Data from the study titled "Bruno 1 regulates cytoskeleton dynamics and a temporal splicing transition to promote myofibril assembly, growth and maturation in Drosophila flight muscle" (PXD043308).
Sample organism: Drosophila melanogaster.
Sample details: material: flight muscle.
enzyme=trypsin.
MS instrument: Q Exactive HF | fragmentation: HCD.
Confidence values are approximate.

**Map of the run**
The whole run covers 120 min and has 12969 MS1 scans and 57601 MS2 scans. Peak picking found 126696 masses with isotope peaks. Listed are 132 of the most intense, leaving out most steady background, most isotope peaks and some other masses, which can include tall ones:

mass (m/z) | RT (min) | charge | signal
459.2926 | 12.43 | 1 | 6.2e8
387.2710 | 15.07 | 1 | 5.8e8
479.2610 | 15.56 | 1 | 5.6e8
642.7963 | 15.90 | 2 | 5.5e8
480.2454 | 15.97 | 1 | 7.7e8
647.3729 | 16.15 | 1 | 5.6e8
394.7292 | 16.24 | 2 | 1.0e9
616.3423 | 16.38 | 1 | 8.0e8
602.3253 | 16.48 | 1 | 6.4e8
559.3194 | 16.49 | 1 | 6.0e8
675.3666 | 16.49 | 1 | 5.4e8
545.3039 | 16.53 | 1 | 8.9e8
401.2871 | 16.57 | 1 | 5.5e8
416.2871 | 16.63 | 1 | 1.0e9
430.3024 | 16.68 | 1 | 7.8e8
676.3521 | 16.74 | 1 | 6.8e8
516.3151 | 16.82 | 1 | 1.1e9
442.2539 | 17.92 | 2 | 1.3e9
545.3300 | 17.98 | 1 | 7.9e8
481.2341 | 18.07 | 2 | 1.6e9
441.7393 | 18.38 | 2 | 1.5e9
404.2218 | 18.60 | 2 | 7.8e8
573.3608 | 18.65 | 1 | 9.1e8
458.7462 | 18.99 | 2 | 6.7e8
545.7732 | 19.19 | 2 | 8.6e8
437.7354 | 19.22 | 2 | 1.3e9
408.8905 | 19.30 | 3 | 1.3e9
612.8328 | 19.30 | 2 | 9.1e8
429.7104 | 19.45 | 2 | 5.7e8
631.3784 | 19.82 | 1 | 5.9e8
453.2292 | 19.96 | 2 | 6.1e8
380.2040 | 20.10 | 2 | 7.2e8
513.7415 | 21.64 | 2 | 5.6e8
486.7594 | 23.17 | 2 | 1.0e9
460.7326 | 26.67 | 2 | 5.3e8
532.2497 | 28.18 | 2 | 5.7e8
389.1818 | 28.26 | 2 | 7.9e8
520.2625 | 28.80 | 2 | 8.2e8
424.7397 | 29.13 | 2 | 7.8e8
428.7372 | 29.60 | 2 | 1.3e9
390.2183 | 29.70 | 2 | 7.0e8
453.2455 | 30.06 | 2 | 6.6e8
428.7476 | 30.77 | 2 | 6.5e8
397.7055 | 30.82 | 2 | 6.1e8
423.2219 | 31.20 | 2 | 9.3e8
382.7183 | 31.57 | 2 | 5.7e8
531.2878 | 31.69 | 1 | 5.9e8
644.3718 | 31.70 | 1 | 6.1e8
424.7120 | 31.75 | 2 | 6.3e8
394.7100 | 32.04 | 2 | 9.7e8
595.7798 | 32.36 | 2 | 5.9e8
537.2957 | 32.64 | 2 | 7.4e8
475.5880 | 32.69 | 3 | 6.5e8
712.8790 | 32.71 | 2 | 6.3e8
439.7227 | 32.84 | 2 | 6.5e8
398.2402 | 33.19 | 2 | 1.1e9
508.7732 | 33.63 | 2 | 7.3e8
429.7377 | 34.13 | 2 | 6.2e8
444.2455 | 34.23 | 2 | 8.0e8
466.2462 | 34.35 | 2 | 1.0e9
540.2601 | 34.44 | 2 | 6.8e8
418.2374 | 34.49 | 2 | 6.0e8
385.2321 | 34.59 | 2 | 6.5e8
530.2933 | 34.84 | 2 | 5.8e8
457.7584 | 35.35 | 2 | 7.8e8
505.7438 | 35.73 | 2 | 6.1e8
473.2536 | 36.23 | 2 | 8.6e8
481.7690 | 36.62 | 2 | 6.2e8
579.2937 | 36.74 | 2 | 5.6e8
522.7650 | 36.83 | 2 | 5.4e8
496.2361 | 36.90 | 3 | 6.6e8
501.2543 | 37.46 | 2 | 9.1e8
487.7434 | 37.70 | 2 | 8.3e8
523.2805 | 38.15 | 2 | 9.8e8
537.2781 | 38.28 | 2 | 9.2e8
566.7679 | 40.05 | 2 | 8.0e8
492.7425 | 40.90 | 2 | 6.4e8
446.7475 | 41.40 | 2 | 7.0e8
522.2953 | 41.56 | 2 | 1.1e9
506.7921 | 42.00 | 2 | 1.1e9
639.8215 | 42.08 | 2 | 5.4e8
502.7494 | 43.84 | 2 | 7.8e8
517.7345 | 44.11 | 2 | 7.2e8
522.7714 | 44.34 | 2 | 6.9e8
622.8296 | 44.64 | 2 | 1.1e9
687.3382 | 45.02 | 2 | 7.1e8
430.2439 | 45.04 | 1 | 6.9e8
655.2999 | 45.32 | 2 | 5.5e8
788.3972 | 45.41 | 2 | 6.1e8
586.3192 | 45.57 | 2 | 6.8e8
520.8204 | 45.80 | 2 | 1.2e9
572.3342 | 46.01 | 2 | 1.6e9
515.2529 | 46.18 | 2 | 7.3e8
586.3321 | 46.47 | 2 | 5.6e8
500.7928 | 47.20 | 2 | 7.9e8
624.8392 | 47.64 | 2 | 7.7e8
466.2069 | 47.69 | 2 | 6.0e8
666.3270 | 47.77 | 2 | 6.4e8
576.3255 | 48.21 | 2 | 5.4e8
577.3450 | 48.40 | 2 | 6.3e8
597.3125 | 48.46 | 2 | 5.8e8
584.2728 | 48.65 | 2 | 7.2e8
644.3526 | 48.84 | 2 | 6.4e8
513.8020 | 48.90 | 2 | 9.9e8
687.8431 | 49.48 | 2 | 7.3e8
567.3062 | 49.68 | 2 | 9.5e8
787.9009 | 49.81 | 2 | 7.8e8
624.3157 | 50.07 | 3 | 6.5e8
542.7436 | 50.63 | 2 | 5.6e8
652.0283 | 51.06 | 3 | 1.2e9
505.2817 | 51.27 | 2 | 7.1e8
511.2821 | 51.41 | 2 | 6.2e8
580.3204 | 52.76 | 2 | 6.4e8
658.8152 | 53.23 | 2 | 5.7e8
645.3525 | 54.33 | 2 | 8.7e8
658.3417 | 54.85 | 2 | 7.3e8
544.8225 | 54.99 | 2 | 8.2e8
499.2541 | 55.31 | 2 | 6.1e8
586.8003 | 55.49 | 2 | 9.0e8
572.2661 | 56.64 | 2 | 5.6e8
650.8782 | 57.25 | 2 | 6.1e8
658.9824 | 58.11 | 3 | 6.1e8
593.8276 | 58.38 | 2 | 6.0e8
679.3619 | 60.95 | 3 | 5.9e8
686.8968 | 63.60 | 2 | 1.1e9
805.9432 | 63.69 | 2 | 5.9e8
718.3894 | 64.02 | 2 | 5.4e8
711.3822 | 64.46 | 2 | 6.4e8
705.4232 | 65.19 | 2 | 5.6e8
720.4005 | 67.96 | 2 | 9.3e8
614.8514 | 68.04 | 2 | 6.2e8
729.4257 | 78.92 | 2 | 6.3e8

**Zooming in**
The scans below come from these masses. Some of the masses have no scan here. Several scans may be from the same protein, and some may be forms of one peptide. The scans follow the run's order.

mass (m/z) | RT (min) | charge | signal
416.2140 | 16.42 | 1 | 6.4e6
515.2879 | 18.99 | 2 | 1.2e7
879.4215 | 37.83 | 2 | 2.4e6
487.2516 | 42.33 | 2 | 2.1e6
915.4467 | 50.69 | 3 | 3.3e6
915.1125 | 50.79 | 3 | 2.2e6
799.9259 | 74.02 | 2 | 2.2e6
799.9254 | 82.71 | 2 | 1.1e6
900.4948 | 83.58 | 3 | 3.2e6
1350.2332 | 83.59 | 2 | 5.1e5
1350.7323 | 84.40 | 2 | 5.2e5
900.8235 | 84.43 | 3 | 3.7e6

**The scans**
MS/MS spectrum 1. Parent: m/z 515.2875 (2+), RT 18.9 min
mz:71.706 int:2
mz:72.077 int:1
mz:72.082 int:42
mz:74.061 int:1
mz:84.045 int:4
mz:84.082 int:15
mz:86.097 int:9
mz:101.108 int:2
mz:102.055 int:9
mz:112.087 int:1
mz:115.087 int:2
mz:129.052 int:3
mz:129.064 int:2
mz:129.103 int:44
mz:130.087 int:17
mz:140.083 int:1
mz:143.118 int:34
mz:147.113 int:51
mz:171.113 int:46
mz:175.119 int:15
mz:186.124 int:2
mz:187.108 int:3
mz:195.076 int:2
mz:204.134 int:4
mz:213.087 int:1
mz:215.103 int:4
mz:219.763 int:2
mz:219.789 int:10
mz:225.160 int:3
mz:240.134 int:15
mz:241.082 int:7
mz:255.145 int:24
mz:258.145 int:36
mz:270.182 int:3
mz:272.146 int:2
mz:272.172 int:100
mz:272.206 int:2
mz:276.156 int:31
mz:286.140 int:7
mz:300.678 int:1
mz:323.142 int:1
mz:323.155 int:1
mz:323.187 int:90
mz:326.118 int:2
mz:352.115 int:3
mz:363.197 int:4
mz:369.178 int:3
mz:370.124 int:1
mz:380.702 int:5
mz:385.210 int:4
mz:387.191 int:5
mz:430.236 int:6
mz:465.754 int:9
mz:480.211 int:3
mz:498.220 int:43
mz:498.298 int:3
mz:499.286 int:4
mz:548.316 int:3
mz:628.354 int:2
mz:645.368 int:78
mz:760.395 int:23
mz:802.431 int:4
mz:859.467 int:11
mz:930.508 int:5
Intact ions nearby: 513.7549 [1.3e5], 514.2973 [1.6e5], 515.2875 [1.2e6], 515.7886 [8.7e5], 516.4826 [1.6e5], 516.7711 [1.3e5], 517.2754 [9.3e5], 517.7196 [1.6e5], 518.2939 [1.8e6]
Peak assignments: 175.119: y1, 363.197: y3, 548.316: y4, 645.368: y5, 323.187: y5^2, 760.395: y6, 380.702: y6^2, 859.467: y7, 430.236: y7^2, 930.508: y8, 465.754: y8^2, 171.113: b2, 270.182: b3, 385.210: b4, 143.118: a2, 187.108: int. VD-CO, 213.087: int. DP, 215.103: int. VD, 286.140: int. AVD, 72.082: imm(V), 74.061: imm(T), 112.087: imm(R-NH3)
Best match: VAVDPK[+57.0215]STR - strong
Protein: Aconitate hydratase, mitochondrial (mAcon1, Q9VIE8)

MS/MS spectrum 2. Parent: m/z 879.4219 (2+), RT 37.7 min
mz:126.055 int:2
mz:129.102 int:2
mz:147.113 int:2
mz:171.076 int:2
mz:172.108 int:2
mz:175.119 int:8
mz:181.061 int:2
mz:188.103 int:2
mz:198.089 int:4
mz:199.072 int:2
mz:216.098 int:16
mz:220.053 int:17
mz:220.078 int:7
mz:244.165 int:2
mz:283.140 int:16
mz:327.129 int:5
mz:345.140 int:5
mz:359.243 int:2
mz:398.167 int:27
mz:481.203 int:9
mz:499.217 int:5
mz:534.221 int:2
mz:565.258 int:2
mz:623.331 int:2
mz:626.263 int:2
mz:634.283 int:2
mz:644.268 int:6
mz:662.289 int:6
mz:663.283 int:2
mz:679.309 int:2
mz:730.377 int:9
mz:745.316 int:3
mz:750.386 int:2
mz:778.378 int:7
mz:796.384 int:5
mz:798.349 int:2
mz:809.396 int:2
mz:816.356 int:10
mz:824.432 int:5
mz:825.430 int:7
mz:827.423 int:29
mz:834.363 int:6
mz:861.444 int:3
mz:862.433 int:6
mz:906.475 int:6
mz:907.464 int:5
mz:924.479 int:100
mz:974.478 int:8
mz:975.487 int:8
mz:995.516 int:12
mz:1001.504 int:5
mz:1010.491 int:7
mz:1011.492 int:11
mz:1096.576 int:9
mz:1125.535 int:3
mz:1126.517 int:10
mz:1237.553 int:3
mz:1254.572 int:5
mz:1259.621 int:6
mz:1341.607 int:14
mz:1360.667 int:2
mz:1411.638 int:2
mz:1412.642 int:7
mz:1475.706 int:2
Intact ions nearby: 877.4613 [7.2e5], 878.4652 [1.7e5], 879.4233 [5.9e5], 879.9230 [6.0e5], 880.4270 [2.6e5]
Peak assignments: 147.113: y1, 730.377: y7, 827.423: y8, 924.479: y9, 995.516: y10, 1096.576: y11, 1259.621: y12, 1360.667: y13, 1475.706: y14, 283.140: b3, 398.167: b4, 499.217: b5, 662.289: b6, 834.363: b8, 1125.535: b11, 129.102: y1-H2O, 906.475: y9-H2O, 907.464: y9-NH3, 481.203: b5-H2O, 644.268: b6-H2O, 745.316: b7-H2O, 816.356: b8-H2O, 634.283: a6, 327.129: int. QDT-H2O, 345.140: int. QDT, 565.258: int. PPPSGE
Best match: PGQDTYTAPPPSGENVK - very strong
Protein: Aconitate hydratase, mitochondrial (mAcon1, Q9VIE8)

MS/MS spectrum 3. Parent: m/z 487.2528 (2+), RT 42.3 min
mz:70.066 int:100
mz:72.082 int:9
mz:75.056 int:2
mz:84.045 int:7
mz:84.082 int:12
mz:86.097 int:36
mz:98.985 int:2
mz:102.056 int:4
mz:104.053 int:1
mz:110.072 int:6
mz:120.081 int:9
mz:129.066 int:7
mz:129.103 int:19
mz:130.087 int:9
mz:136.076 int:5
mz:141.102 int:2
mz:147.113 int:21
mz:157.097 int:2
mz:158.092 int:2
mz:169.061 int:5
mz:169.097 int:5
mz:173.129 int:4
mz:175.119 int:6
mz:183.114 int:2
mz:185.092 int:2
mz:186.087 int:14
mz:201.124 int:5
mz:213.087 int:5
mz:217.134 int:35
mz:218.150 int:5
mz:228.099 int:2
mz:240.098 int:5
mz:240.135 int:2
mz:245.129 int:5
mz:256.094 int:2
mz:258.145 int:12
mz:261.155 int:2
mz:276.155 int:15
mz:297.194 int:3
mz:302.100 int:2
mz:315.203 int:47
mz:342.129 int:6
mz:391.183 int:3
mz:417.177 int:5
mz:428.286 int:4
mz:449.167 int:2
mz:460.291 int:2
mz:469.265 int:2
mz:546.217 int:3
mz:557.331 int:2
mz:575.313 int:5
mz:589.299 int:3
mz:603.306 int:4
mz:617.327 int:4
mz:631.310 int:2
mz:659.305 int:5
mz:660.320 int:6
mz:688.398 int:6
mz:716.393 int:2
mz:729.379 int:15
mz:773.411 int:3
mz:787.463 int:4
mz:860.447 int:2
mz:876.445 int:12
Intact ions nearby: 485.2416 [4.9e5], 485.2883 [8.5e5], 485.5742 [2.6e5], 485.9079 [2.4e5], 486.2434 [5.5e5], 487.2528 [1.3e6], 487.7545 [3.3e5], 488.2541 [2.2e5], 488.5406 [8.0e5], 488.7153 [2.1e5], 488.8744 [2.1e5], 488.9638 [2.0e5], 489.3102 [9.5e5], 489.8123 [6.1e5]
Peak assignments: 147.113: y1, 218.150: y2, 315.203: y3, 428.286: y4, 557.331: y5, 729.379: y7, 876.445: y8, 245.129: b2, 417.177: b4, 546.217: b5, 659.305: b6, 129.103: y1-H2O, 130.087: y1-NH3, 201.124: y2-NH3, 297.194: y3-H2O, 217.134: a2, 631.310: a6, 141.102: int. PA-CO, 169.097: int. PA, 302.100: int. GDE, 449.167: int. FGDE, 70.066: imm(P), 84.045: imm(E-H2O), 84.082: imm(K-NH3), 86.097: imm(L/I), 102.056: imm(E), 120.081: imm(F)
Best match: PFGDELPAK - very strong
Protein: Aconitate hydratase, mitochondrial (mAcon1, Q9VIE8)

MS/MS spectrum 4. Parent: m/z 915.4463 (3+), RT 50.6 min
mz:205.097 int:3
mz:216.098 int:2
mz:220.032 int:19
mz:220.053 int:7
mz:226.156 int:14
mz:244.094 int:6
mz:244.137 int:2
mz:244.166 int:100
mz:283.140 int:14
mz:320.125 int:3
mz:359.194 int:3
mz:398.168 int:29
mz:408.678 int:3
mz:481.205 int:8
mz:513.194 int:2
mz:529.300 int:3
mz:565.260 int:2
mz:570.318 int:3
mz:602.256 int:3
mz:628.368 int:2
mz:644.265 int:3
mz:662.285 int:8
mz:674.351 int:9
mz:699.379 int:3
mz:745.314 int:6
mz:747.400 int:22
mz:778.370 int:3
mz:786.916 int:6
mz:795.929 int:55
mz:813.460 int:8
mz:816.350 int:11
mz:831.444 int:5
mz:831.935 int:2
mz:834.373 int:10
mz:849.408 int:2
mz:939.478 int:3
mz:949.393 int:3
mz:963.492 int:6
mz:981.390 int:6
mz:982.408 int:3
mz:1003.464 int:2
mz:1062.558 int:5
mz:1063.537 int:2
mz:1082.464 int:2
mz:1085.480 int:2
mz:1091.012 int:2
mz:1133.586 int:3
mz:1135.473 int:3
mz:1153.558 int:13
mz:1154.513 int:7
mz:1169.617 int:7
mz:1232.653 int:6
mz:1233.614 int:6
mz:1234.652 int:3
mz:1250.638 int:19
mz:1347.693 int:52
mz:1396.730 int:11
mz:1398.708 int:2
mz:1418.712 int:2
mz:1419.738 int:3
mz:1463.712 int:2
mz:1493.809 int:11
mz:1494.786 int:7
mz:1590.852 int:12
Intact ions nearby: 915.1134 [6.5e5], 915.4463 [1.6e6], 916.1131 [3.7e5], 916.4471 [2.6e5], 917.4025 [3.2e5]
Peak assignments: 244.166: y2, 359.194: y3, 529.300: y5, 628.368: y6, 699.379: y13^2, 1494.786: y14, 831.935: y16^2, 205.097: b2, 320.125: b3, 602.256: b6, 981.390: b9, 226.156: y2-H2O, 1135.473: b11-H2O, 283.140: int. PGQ, 398.168: int. DPGQ, 565.260: int. PPPSGE, 662.285: int. PGQDTY
Best match: GFDPGQDTYTAPPPSGENVK[+58.0055]VAVDPK - very weak
Protein: Aconitate hydratase, mitochondrial (mAcon1, Q9VIE8), if the peptide is right

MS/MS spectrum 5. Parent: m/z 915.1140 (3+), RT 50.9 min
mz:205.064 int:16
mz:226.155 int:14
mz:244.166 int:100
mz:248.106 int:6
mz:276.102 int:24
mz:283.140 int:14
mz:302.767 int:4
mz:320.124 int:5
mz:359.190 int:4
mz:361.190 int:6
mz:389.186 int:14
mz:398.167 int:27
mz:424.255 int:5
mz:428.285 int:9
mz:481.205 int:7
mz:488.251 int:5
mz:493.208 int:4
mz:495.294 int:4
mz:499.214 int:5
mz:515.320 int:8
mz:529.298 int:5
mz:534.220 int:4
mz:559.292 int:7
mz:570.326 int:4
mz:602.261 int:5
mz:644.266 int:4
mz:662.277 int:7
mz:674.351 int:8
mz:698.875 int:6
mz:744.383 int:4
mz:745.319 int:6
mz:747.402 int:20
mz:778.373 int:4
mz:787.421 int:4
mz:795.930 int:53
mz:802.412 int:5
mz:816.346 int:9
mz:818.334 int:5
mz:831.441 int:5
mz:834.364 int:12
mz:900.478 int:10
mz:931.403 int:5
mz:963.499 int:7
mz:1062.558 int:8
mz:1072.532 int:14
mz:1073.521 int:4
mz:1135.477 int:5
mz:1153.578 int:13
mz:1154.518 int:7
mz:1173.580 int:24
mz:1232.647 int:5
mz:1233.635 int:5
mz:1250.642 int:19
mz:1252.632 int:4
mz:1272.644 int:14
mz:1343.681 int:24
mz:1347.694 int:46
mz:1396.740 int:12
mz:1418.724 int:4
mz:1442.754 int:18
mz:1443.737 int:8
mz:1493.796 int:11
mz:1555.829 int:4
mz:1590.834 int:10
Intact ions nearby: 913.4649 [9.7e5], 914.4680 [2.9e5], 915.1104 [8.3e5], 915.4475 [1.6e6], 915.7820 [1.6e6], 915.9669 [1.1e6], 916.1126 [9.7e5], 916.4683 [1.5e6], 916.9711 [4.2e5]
Peak assignments: 244.166: y2, 359.190: y3, 529.298: y5, 1396.740: y13, 698.875: y13^2, 1493.796: y14, 747.402: y14^2, 1590.834: y15, 795.930: y15^2, 831.441: y16^2, 963.499: y18^2, 320.124: b3, 602.261: b6, 818.334: b8, 226.155: y2-H2O, 787.421: y15-NH3^2, 1135.477: b11-H2O, 283.140: int. PGQ, 398.167: int. DPGQ, 499.214: int. PGQDT, 662.277: int. PGQDTY
Best match: GFDPGQDTYTAPPPSGENVK[+57.0215]VAVDPK - very weak
Protein: Aconitate hydratase, mitochondrial (mAcon1, Q9VIE8), if the peptide is right

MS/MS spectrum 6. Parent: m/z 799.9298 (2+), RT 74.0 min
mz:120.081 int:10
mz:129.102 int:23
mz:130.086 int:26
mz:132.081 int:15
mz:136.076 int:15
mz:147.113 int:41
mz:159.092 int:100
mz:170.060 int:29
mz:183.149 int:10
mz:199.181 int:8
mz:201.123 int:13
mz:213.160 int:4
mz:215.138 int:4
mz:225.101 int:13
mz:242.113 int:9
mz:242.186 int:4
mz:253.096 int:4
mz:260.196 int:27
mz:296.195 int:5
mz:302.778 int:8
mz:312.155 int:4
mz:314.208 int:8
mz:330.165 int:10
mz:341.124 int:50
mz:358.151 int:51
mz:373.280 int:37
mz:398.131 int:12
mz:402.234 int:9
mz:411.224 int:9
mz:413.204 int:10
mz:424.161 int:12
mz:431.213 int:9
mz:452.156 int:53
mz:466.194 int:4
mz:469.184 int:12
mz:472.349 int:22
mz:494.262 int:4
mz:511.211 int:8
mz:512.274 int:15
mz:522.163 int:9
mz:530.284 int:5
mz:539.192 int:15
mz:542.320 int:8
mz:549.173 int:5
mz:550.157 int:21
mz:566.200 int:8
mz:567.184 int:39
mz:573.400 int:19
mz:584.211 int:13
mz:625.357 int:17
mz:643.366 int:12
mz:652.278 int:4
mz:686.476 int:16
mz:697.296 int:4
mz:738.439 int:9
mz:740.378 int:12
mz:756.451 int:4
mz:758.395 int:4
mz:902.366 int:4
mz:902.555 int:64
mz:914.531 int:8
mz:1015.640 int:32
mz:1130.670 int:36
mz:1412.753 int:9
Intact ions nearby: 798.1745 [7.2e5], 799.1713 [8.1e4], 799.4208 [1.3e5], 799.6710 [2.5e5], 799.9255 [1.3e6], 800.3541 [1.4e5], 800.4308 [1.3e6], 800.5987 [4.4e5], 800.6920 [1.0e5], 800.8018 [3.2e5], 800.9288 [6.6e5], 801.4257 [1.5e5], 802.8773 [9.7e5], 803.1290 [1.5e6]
Peak assignments: 147.113: y1, 260.196: y2, 373.280: y3, 472.349: y4, 573.400: y5, 686.476: y6, 902.555: y8, 1015.640: y9, 1130.670: y10, 1412.753: y13, 358.151: b3, 469.184: b4, 584.211: b5, 697.296: b6, 129.102: y1-H2O, 130.086: y1-NH3, 242.186: y2-H2O, 341.124: b3-NH3, 452.156: b4-NH3, 566.200: b5-H2O, 567.184: b5-NH3, 201.123: int. TV, 213.160: int. VL, 215.138: int. LT, 296.195: int. LTV-H2O, 312.155: int. DLT-H2O, 314.208: int. LTV, 330.165: int. DLT, 398.131: int. NGQ[-17.0265]D, 431.213: int. TDLT, 159.092: imm(W)
Best match: WNGQ[-17.0265]DLTDLTVLIK - weak; alternatively WN[-17.0265]GQDLTDLTVLIK - very weak
Protein: Aconitate hydratase, mitochondrial (mAcon1, Q9VIE8), if the peptide is right

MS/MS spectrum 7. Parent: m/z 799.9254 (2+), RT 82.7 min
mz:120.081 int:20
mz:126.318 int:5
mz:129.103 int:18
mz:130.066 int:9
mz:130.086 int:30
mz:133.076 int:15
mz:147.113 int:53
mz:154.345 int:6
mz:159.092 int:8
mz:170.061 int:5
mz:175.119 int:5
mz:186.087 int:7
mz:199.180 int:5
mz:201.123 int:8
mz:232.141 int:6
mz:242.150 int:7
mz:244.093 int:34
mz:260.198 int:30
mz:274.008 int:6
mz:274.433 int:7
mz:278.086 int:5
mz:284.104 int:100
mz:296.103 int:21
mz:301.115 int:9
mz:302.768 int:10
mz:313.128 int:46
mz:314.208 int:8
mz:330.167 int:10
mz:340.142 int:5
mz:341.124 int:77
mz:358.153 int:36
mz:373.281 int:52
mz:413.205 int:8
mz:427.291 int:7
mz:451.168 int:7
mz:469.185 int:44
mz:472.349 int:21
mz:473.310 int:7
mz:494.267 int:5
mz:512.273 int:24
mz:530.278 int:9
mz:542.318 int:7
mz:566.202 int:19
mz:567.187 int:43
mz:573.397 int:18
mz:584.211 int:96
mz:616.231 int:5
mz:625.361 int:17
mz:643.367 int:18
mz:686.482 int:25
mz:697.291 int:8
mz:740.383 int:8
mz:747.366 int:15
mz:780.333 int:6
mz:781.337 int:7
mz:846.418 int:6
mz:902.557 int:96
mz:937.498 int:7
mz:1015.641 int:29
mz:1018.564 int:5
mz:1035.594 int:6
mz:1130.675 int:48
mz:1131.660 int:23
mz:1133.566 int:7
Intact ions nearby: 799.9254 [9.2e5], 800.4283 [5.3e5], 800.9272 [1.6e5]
Peak assignments: 147.113: y1, 260.198: y2, 373.281: y3, 472.349: y4, 573.397: y5, 686.482: y6, 902.557: y8, 1015.641: y9, 1130.675: y10, 358.153: b3, 469.185: b4, 584.211: b5, 697.291: b6, 129.103: y1-H2O, 130.086: y1-NH3, 284.104: b2-NH3, 340.142: b3-H2O, 341.124: b3-NH3, 451.168: b4-H2O, 566.202: b5-H2O, 567.187: b5-NH3, 780.333: b7-H2O, 201.123: int. TV, 314.208: int. LTV, 330.167: int. DLT, 427.291: int. LTVL, 159.092: imm(W)
Best match: WNGQ[-17.0265]DLTDLTVLIK - weak; alternatively WN[-17.0265]GQDLTDLTVLIK - very weak
Protein: Aconitate hydratase, mitochondrial (mAcon1, Q9VIE8), if the peptide is right

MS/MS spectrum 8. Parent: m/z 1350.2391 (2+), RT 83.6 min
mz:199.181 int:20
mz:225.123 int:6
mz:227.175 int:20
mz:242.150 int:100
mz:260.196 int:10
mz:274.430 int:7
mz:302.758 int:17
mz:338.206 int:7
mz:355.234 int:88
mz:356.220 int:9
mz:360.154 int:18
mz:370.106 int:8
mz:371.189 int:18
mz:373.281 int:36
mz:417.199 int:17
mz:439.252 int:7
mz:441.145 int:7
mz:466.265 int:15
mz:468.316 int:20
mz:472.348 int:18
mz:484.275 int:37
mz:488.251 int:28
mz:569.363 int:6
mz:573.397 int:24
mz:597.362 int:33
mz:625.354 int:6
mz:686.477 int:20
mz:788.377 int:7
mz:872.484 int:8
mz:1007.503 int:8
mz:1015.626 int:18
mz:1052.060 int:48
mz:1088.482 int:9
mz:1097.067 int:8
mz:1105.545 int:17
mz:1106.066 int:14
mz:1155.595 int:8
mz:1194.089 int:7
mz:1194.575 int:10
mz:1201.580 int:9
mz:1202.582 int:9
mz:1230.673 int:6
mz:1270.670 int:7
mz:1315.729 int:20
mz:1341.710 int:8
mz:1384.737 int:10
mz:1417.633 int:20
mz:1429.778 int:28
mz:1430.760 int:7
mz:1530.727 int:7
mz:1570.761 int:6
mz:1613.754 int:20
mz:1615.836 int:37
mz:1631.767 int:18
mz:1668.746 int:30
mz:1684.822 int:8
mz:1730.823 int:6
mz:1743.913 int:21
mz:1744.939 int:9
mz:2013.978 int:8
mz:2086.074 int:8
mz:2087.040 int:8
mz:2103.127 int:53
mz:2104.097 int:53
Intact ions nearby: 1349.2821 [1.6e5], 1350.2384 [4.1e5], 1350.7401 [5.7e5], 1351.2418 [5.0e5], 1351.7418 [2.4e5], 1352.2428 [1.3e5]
Peak assignments: 260.196: y2, 373.281: y3, 472.348: y4, 573.397: y5, 686.477: y6, 1015.626: y9, 1315.729: y12, 1429.778: y13, 872.484: y15^2, 2103.127: y18, 1052.060: y18^2, 242.150: b2, 355.234: b3, 468.316: b4, 597.362: b5, 1270.670: b10, 1384.737: b11, 1684.822: b14, 2013.978: b17, 1007.503: b17^2, 2086.074: y18-NH3, 225.123: b2-NH3, 338.206: b3-NH3, 1105.545: b19-H2O^2, 1106.066: b19-NH3^2, 1155.595: b20-NH3^2, 569.363: a5, 1341.710: p-NH3^2, 199.181: int. LL-CO, 227.175: int. LL, 356.220: int. LLE, 360.154: int. PFD, 484.275: int. QLLE, 488.251: int. PFDK
Best match: LQLLEPFDKWNGQDLTDLTVLIK - very strong
Protein: Aconitate hydratase, mitochondrial (mAcon1, Q9VIE8)

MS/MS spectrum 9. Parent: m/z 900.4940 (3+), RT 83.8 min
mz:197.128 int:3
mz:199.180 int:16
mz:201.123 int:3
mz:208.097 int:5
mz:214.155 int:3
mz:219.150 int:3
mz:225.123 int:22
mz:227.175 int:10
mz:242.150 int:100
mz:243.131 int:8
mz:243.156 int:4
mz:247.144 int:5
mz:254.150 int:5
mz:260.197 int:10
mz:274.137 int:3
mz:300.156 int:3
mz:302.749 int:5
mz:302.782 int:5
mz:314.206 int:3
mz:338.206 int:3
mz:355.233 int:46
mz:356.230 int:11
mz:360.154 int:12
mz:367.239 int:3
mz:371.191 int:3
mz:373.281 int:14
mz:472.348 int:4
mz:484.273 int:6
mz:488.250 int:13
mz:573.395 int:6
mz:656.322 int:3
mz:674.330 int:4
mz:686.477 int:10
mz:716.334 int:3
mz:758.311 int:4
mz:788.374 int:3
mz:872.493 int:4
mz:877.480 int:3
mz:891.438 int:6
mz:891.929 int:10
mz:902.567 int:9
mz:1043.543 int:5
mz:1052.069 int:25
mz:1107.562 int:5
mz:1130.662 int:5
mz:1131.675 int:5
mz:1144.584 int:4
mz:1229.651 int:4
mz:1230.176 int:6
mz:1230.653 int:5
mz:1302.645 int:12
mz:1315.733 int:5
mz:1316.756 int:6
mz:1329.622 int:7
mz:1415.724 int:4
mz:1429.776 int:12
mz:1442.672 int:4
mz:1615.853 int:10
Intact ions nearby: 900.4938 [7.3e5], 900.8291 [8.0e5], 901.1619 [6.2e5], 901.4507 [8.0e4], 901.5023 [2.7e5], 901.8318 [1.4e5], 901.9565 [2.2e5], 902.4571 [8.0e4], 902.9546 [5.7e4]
The same neutral mass as scan 8, at another charge and at about the same time. Shared peaks include scan 8's y3, y4, y5, y6, y12, y13, y15^2 and y18^2.
Peak assignments: 260.197: y2, 373.281: y3, 472.348: y4, 573.395: y5, 686.477: y6, 902.567: y8, 1130.662: y10, 1315.733: y12, 1429.776: y13, 1615.853: y14, 872.493: y15^2, 1052.069: y18^2, 1229.651: y21^2, 242.150: b2, 355.233: b3, 1043.543: y18-NH3^2, 1107.562: y19-H2O^2, 225.123: b2-NH3, 338.206: b3-NH3, 214.155: a2, 199.180: int. LL-CO, 201.123: int. TV, 227.175: int. LL, 243.131: int. LE, 314.206: int. LTV, 360.154: int. PFD, 484.273: int. QLLE, 488.250: int. PFDK, 674.330: int. PFDKW, 788.374: int. PFDKWN, 1131.675: y10 isotope
Best match: LQLLEPFDKWNGQDLTDLTVLIK - very strong
Protein: Aconitate hydratase, mitochondrial (mAcon1, Q9VIE8)

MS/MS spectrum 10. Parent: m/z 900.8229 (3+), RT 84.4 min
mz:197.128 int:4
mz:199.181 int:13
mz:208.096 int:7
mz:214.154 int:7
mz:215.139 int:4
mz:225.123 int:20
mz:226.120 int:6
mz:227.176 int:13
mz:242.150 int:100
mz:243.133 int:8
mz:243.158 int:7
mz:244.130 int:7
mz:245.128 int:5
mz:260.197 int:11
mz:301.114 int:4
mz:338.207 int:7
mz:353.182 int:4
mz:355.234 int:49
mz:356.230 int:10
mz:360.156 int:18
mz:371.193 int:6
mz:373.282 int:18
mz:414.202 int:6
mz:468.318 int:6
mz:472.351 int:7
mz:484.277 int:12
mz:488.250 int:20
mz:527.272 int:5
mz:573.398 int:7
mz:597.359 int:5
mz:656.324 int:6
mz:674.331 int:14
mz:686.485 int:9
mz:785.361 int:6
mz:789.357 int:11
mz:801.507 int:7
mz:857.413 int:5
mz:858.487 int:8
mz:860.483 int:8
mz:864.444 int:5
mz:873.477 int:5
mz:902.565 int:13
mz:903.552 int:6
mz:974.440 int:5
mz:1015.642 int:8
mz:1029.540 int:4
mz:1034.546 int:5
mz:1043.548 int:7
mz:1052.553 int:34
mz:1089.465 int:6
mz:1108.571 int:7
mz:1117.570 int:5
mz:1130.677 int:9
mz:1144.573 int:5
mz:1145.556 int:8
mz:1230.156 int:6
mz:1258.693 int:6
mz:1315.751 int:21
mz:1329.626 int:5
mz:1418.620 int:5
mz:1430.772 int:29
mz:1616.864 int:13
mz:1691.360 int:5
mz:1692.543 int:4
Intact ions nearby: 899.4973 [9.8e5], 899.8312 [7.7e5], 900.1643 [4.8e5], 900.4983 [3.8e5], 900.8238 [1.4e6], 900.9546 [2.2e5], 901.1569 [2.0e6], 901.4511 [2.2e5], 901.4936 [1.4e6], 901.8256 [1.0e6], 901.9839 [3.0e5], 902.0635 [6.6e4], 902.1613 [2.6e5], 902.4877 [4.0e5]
Relative to scan 8, this peptide measures about 0.98 Da heavier. Shared peaks include scan 8's b5, y2, y3, y4, y5, y6, y9 and y12. Moved by the same mass, divided by the ion's charge: scan 8's y13 to 1430.772, y18^2 to 1052.553.
Peak assignments: 260.197: y2, 373.282: y3, 472.351: y4, 573.398: y5, 686.485: y6, 801.507: y7, 902.565: y8, 1015.642: y9, 1130.677: y10, 1315.751: y12, 1430.772: y13, 1616.864: y14, 1052.553: y18^2, 1230.156: y21^2, 242.150: b2, 355.234: b3, 468.318: b4, 597.359: b5, 1043.548: y18-H2O^2, 1108.571: y19-NH3^2, 225.123: b2-NH3, 338.207: b3-NH3, 214.154: a2, 197.128: int. LT-H2O, 199.181: int. LL-CO, 215.139: int. LT, 227.176: int. LL, 243.133: int. LE, 244.130: int. DK, 245.128: int. PF, 301.114: int. N[+0.9840]GQ, 360.156: int. PFD, 414.202: int. GQDL, 484.277: int. QLLE, 488.250: int. PFDK, 674.331: int. PFDKW, 789.357: int. PFDKWN[+0.9840]
Best match: LQLLEPFDKWN[+0.9840]GQDLTDLTVLIK - very strong
Protein: Aconitate hydratase, mitochondrial (mAcon1, Q9VIE8)

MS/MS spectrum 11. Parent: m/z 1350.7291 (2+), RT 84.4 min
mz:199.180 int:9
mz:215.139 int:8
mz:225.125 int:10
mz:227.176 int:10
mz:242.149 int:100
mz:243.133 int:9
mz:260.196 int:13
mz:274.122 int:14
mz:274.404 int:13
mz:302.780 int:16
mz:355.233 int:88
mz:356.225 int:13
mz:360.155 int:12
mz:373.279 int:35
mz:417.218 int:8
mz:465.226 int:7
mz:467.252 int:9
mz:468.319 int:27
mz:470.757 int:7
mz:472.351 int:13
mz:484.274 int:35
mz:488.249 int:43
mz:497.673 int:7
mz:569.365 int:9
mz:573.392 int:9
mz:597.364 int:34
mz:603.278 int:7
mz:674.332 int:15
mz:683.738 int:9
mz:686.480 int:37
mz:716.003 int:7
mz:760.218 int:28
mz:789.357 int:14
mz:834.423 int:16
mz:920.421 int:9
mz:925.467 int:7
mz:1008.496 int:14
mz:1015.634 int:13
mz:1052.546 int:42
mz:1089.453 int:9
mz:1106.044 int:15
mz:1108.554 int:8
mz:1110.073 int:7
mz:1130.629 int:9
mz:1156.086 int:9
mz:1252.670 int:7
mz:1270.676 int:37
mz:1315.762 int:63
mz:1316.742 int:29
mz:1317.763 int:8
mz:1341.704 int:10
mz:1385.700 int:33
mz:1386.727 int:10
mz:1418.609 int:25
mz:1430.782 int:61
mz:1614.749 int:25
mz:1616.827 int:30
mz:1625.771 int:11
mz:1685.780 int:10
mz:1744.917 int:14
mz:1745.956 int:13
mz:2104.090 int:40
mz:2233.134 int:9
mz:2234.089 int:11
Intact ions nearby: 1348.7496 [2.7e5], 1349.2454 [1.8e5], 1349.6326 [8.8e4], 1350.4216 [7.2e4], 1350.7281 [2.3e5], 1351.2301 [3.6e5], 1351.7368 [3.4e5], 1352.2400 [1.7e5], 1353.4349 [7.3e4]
Same neutral mass as scan 10, at another charge and at about the same time. The peaks in common include that scan's y3, y4, y5, y6, y9, y12, y13 and y18^2.
Peak assignments: 260.196: y2, 373.279: y3, 472.351: y4, 573.392: y5, 686.480: y6, 1015.634: y9, 1315.762: y12, 1430.782: y13, 1616.827: y14, 1744.917: y15, 2104.090: y18, 1052.546: y18^2, 2233.134: y19, 242.149: b2, 355.233: b3, 468.319: b4, 597.364: b5, 1270.676: b10, 1385.700: b11, 1108.554: y19-NH3^2, 225.125: b2-NH3, 1252.670: b10-H2O, 1106.044: b19-H2O^2, 1156.086: b20-NH3^2, 569.365: a5, 1341.704: p-H2O^2, 199.180: int. LL-CO, 215.139: int. LT, 227.176: int. LL, 243.133: int. LE, 360.155: int. PFD, 484.274: int. QLLE, 488.249: int. PFDK, 674.332: int. PFDKW, 789.357: int. PFDKWN[+0.9840]
Best match: LQLLEPFDKWN[+0.9840]GQDLTDLTVLIK - very strong
Protein: Aconitate hydratase, mitochondrial (mAcon1, Q9VIE8)

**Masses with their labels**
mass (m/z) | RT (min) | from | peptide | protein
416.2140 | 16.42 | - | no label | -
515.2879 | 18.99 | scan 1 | VAVDPK[+57.0215]STR | mAcon1
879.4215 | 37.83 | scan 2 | PGQDTYTAPPPSGENVK | mAcon1
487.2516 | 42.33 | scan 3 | PFGDELPAK | mAcon1
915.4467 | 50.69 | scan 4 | GFDPGQDTYTAPPPSGENVK[+58.0055]VAVDPK (only a guess) | mAcon1, if the peptide is right
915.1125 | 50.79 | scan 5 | GFDPGQDTYTAPPPSGENVK[+57.0215]VAVDPK (only a guess) | mAcon1, if the peptide is right
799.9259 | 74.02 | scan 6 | WNGQ[-17.0265]DLTDLTVLIK (only a guess) | mAcon1, if the peptide is right
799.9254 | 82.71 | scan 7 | WNGQ[-17.0265]DLTDLTVLIK (only a guess) | mAcon1, if the peptide is right
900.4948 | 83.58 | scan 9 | LQLLEPFDKWNGQDLTDLTVLIK | mAcon1
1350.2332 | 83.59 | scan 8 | LQLLEPFDKWNGQDLTDLTVLIK | mAcon1
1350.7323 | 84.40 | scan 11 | LQLLEPFDKWN[+0.9840]GQDLTDLTVLIK | mAcon1
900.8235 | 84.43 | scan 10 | LQLLEPFDKWN[+0.9840]GQDLTDLTVLIK | mAcon1

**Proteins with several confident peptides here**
- Scans 1, 2, 3, 8, 9, 10 and 11: 4 peptides of Aconitate hydratase, mitochondrial (mAcon1, Q9VIE8). These scans cover residues 535-543 and 547-595 of its 787 residues. Scans 4, 5, 6 and 7 may belong here too.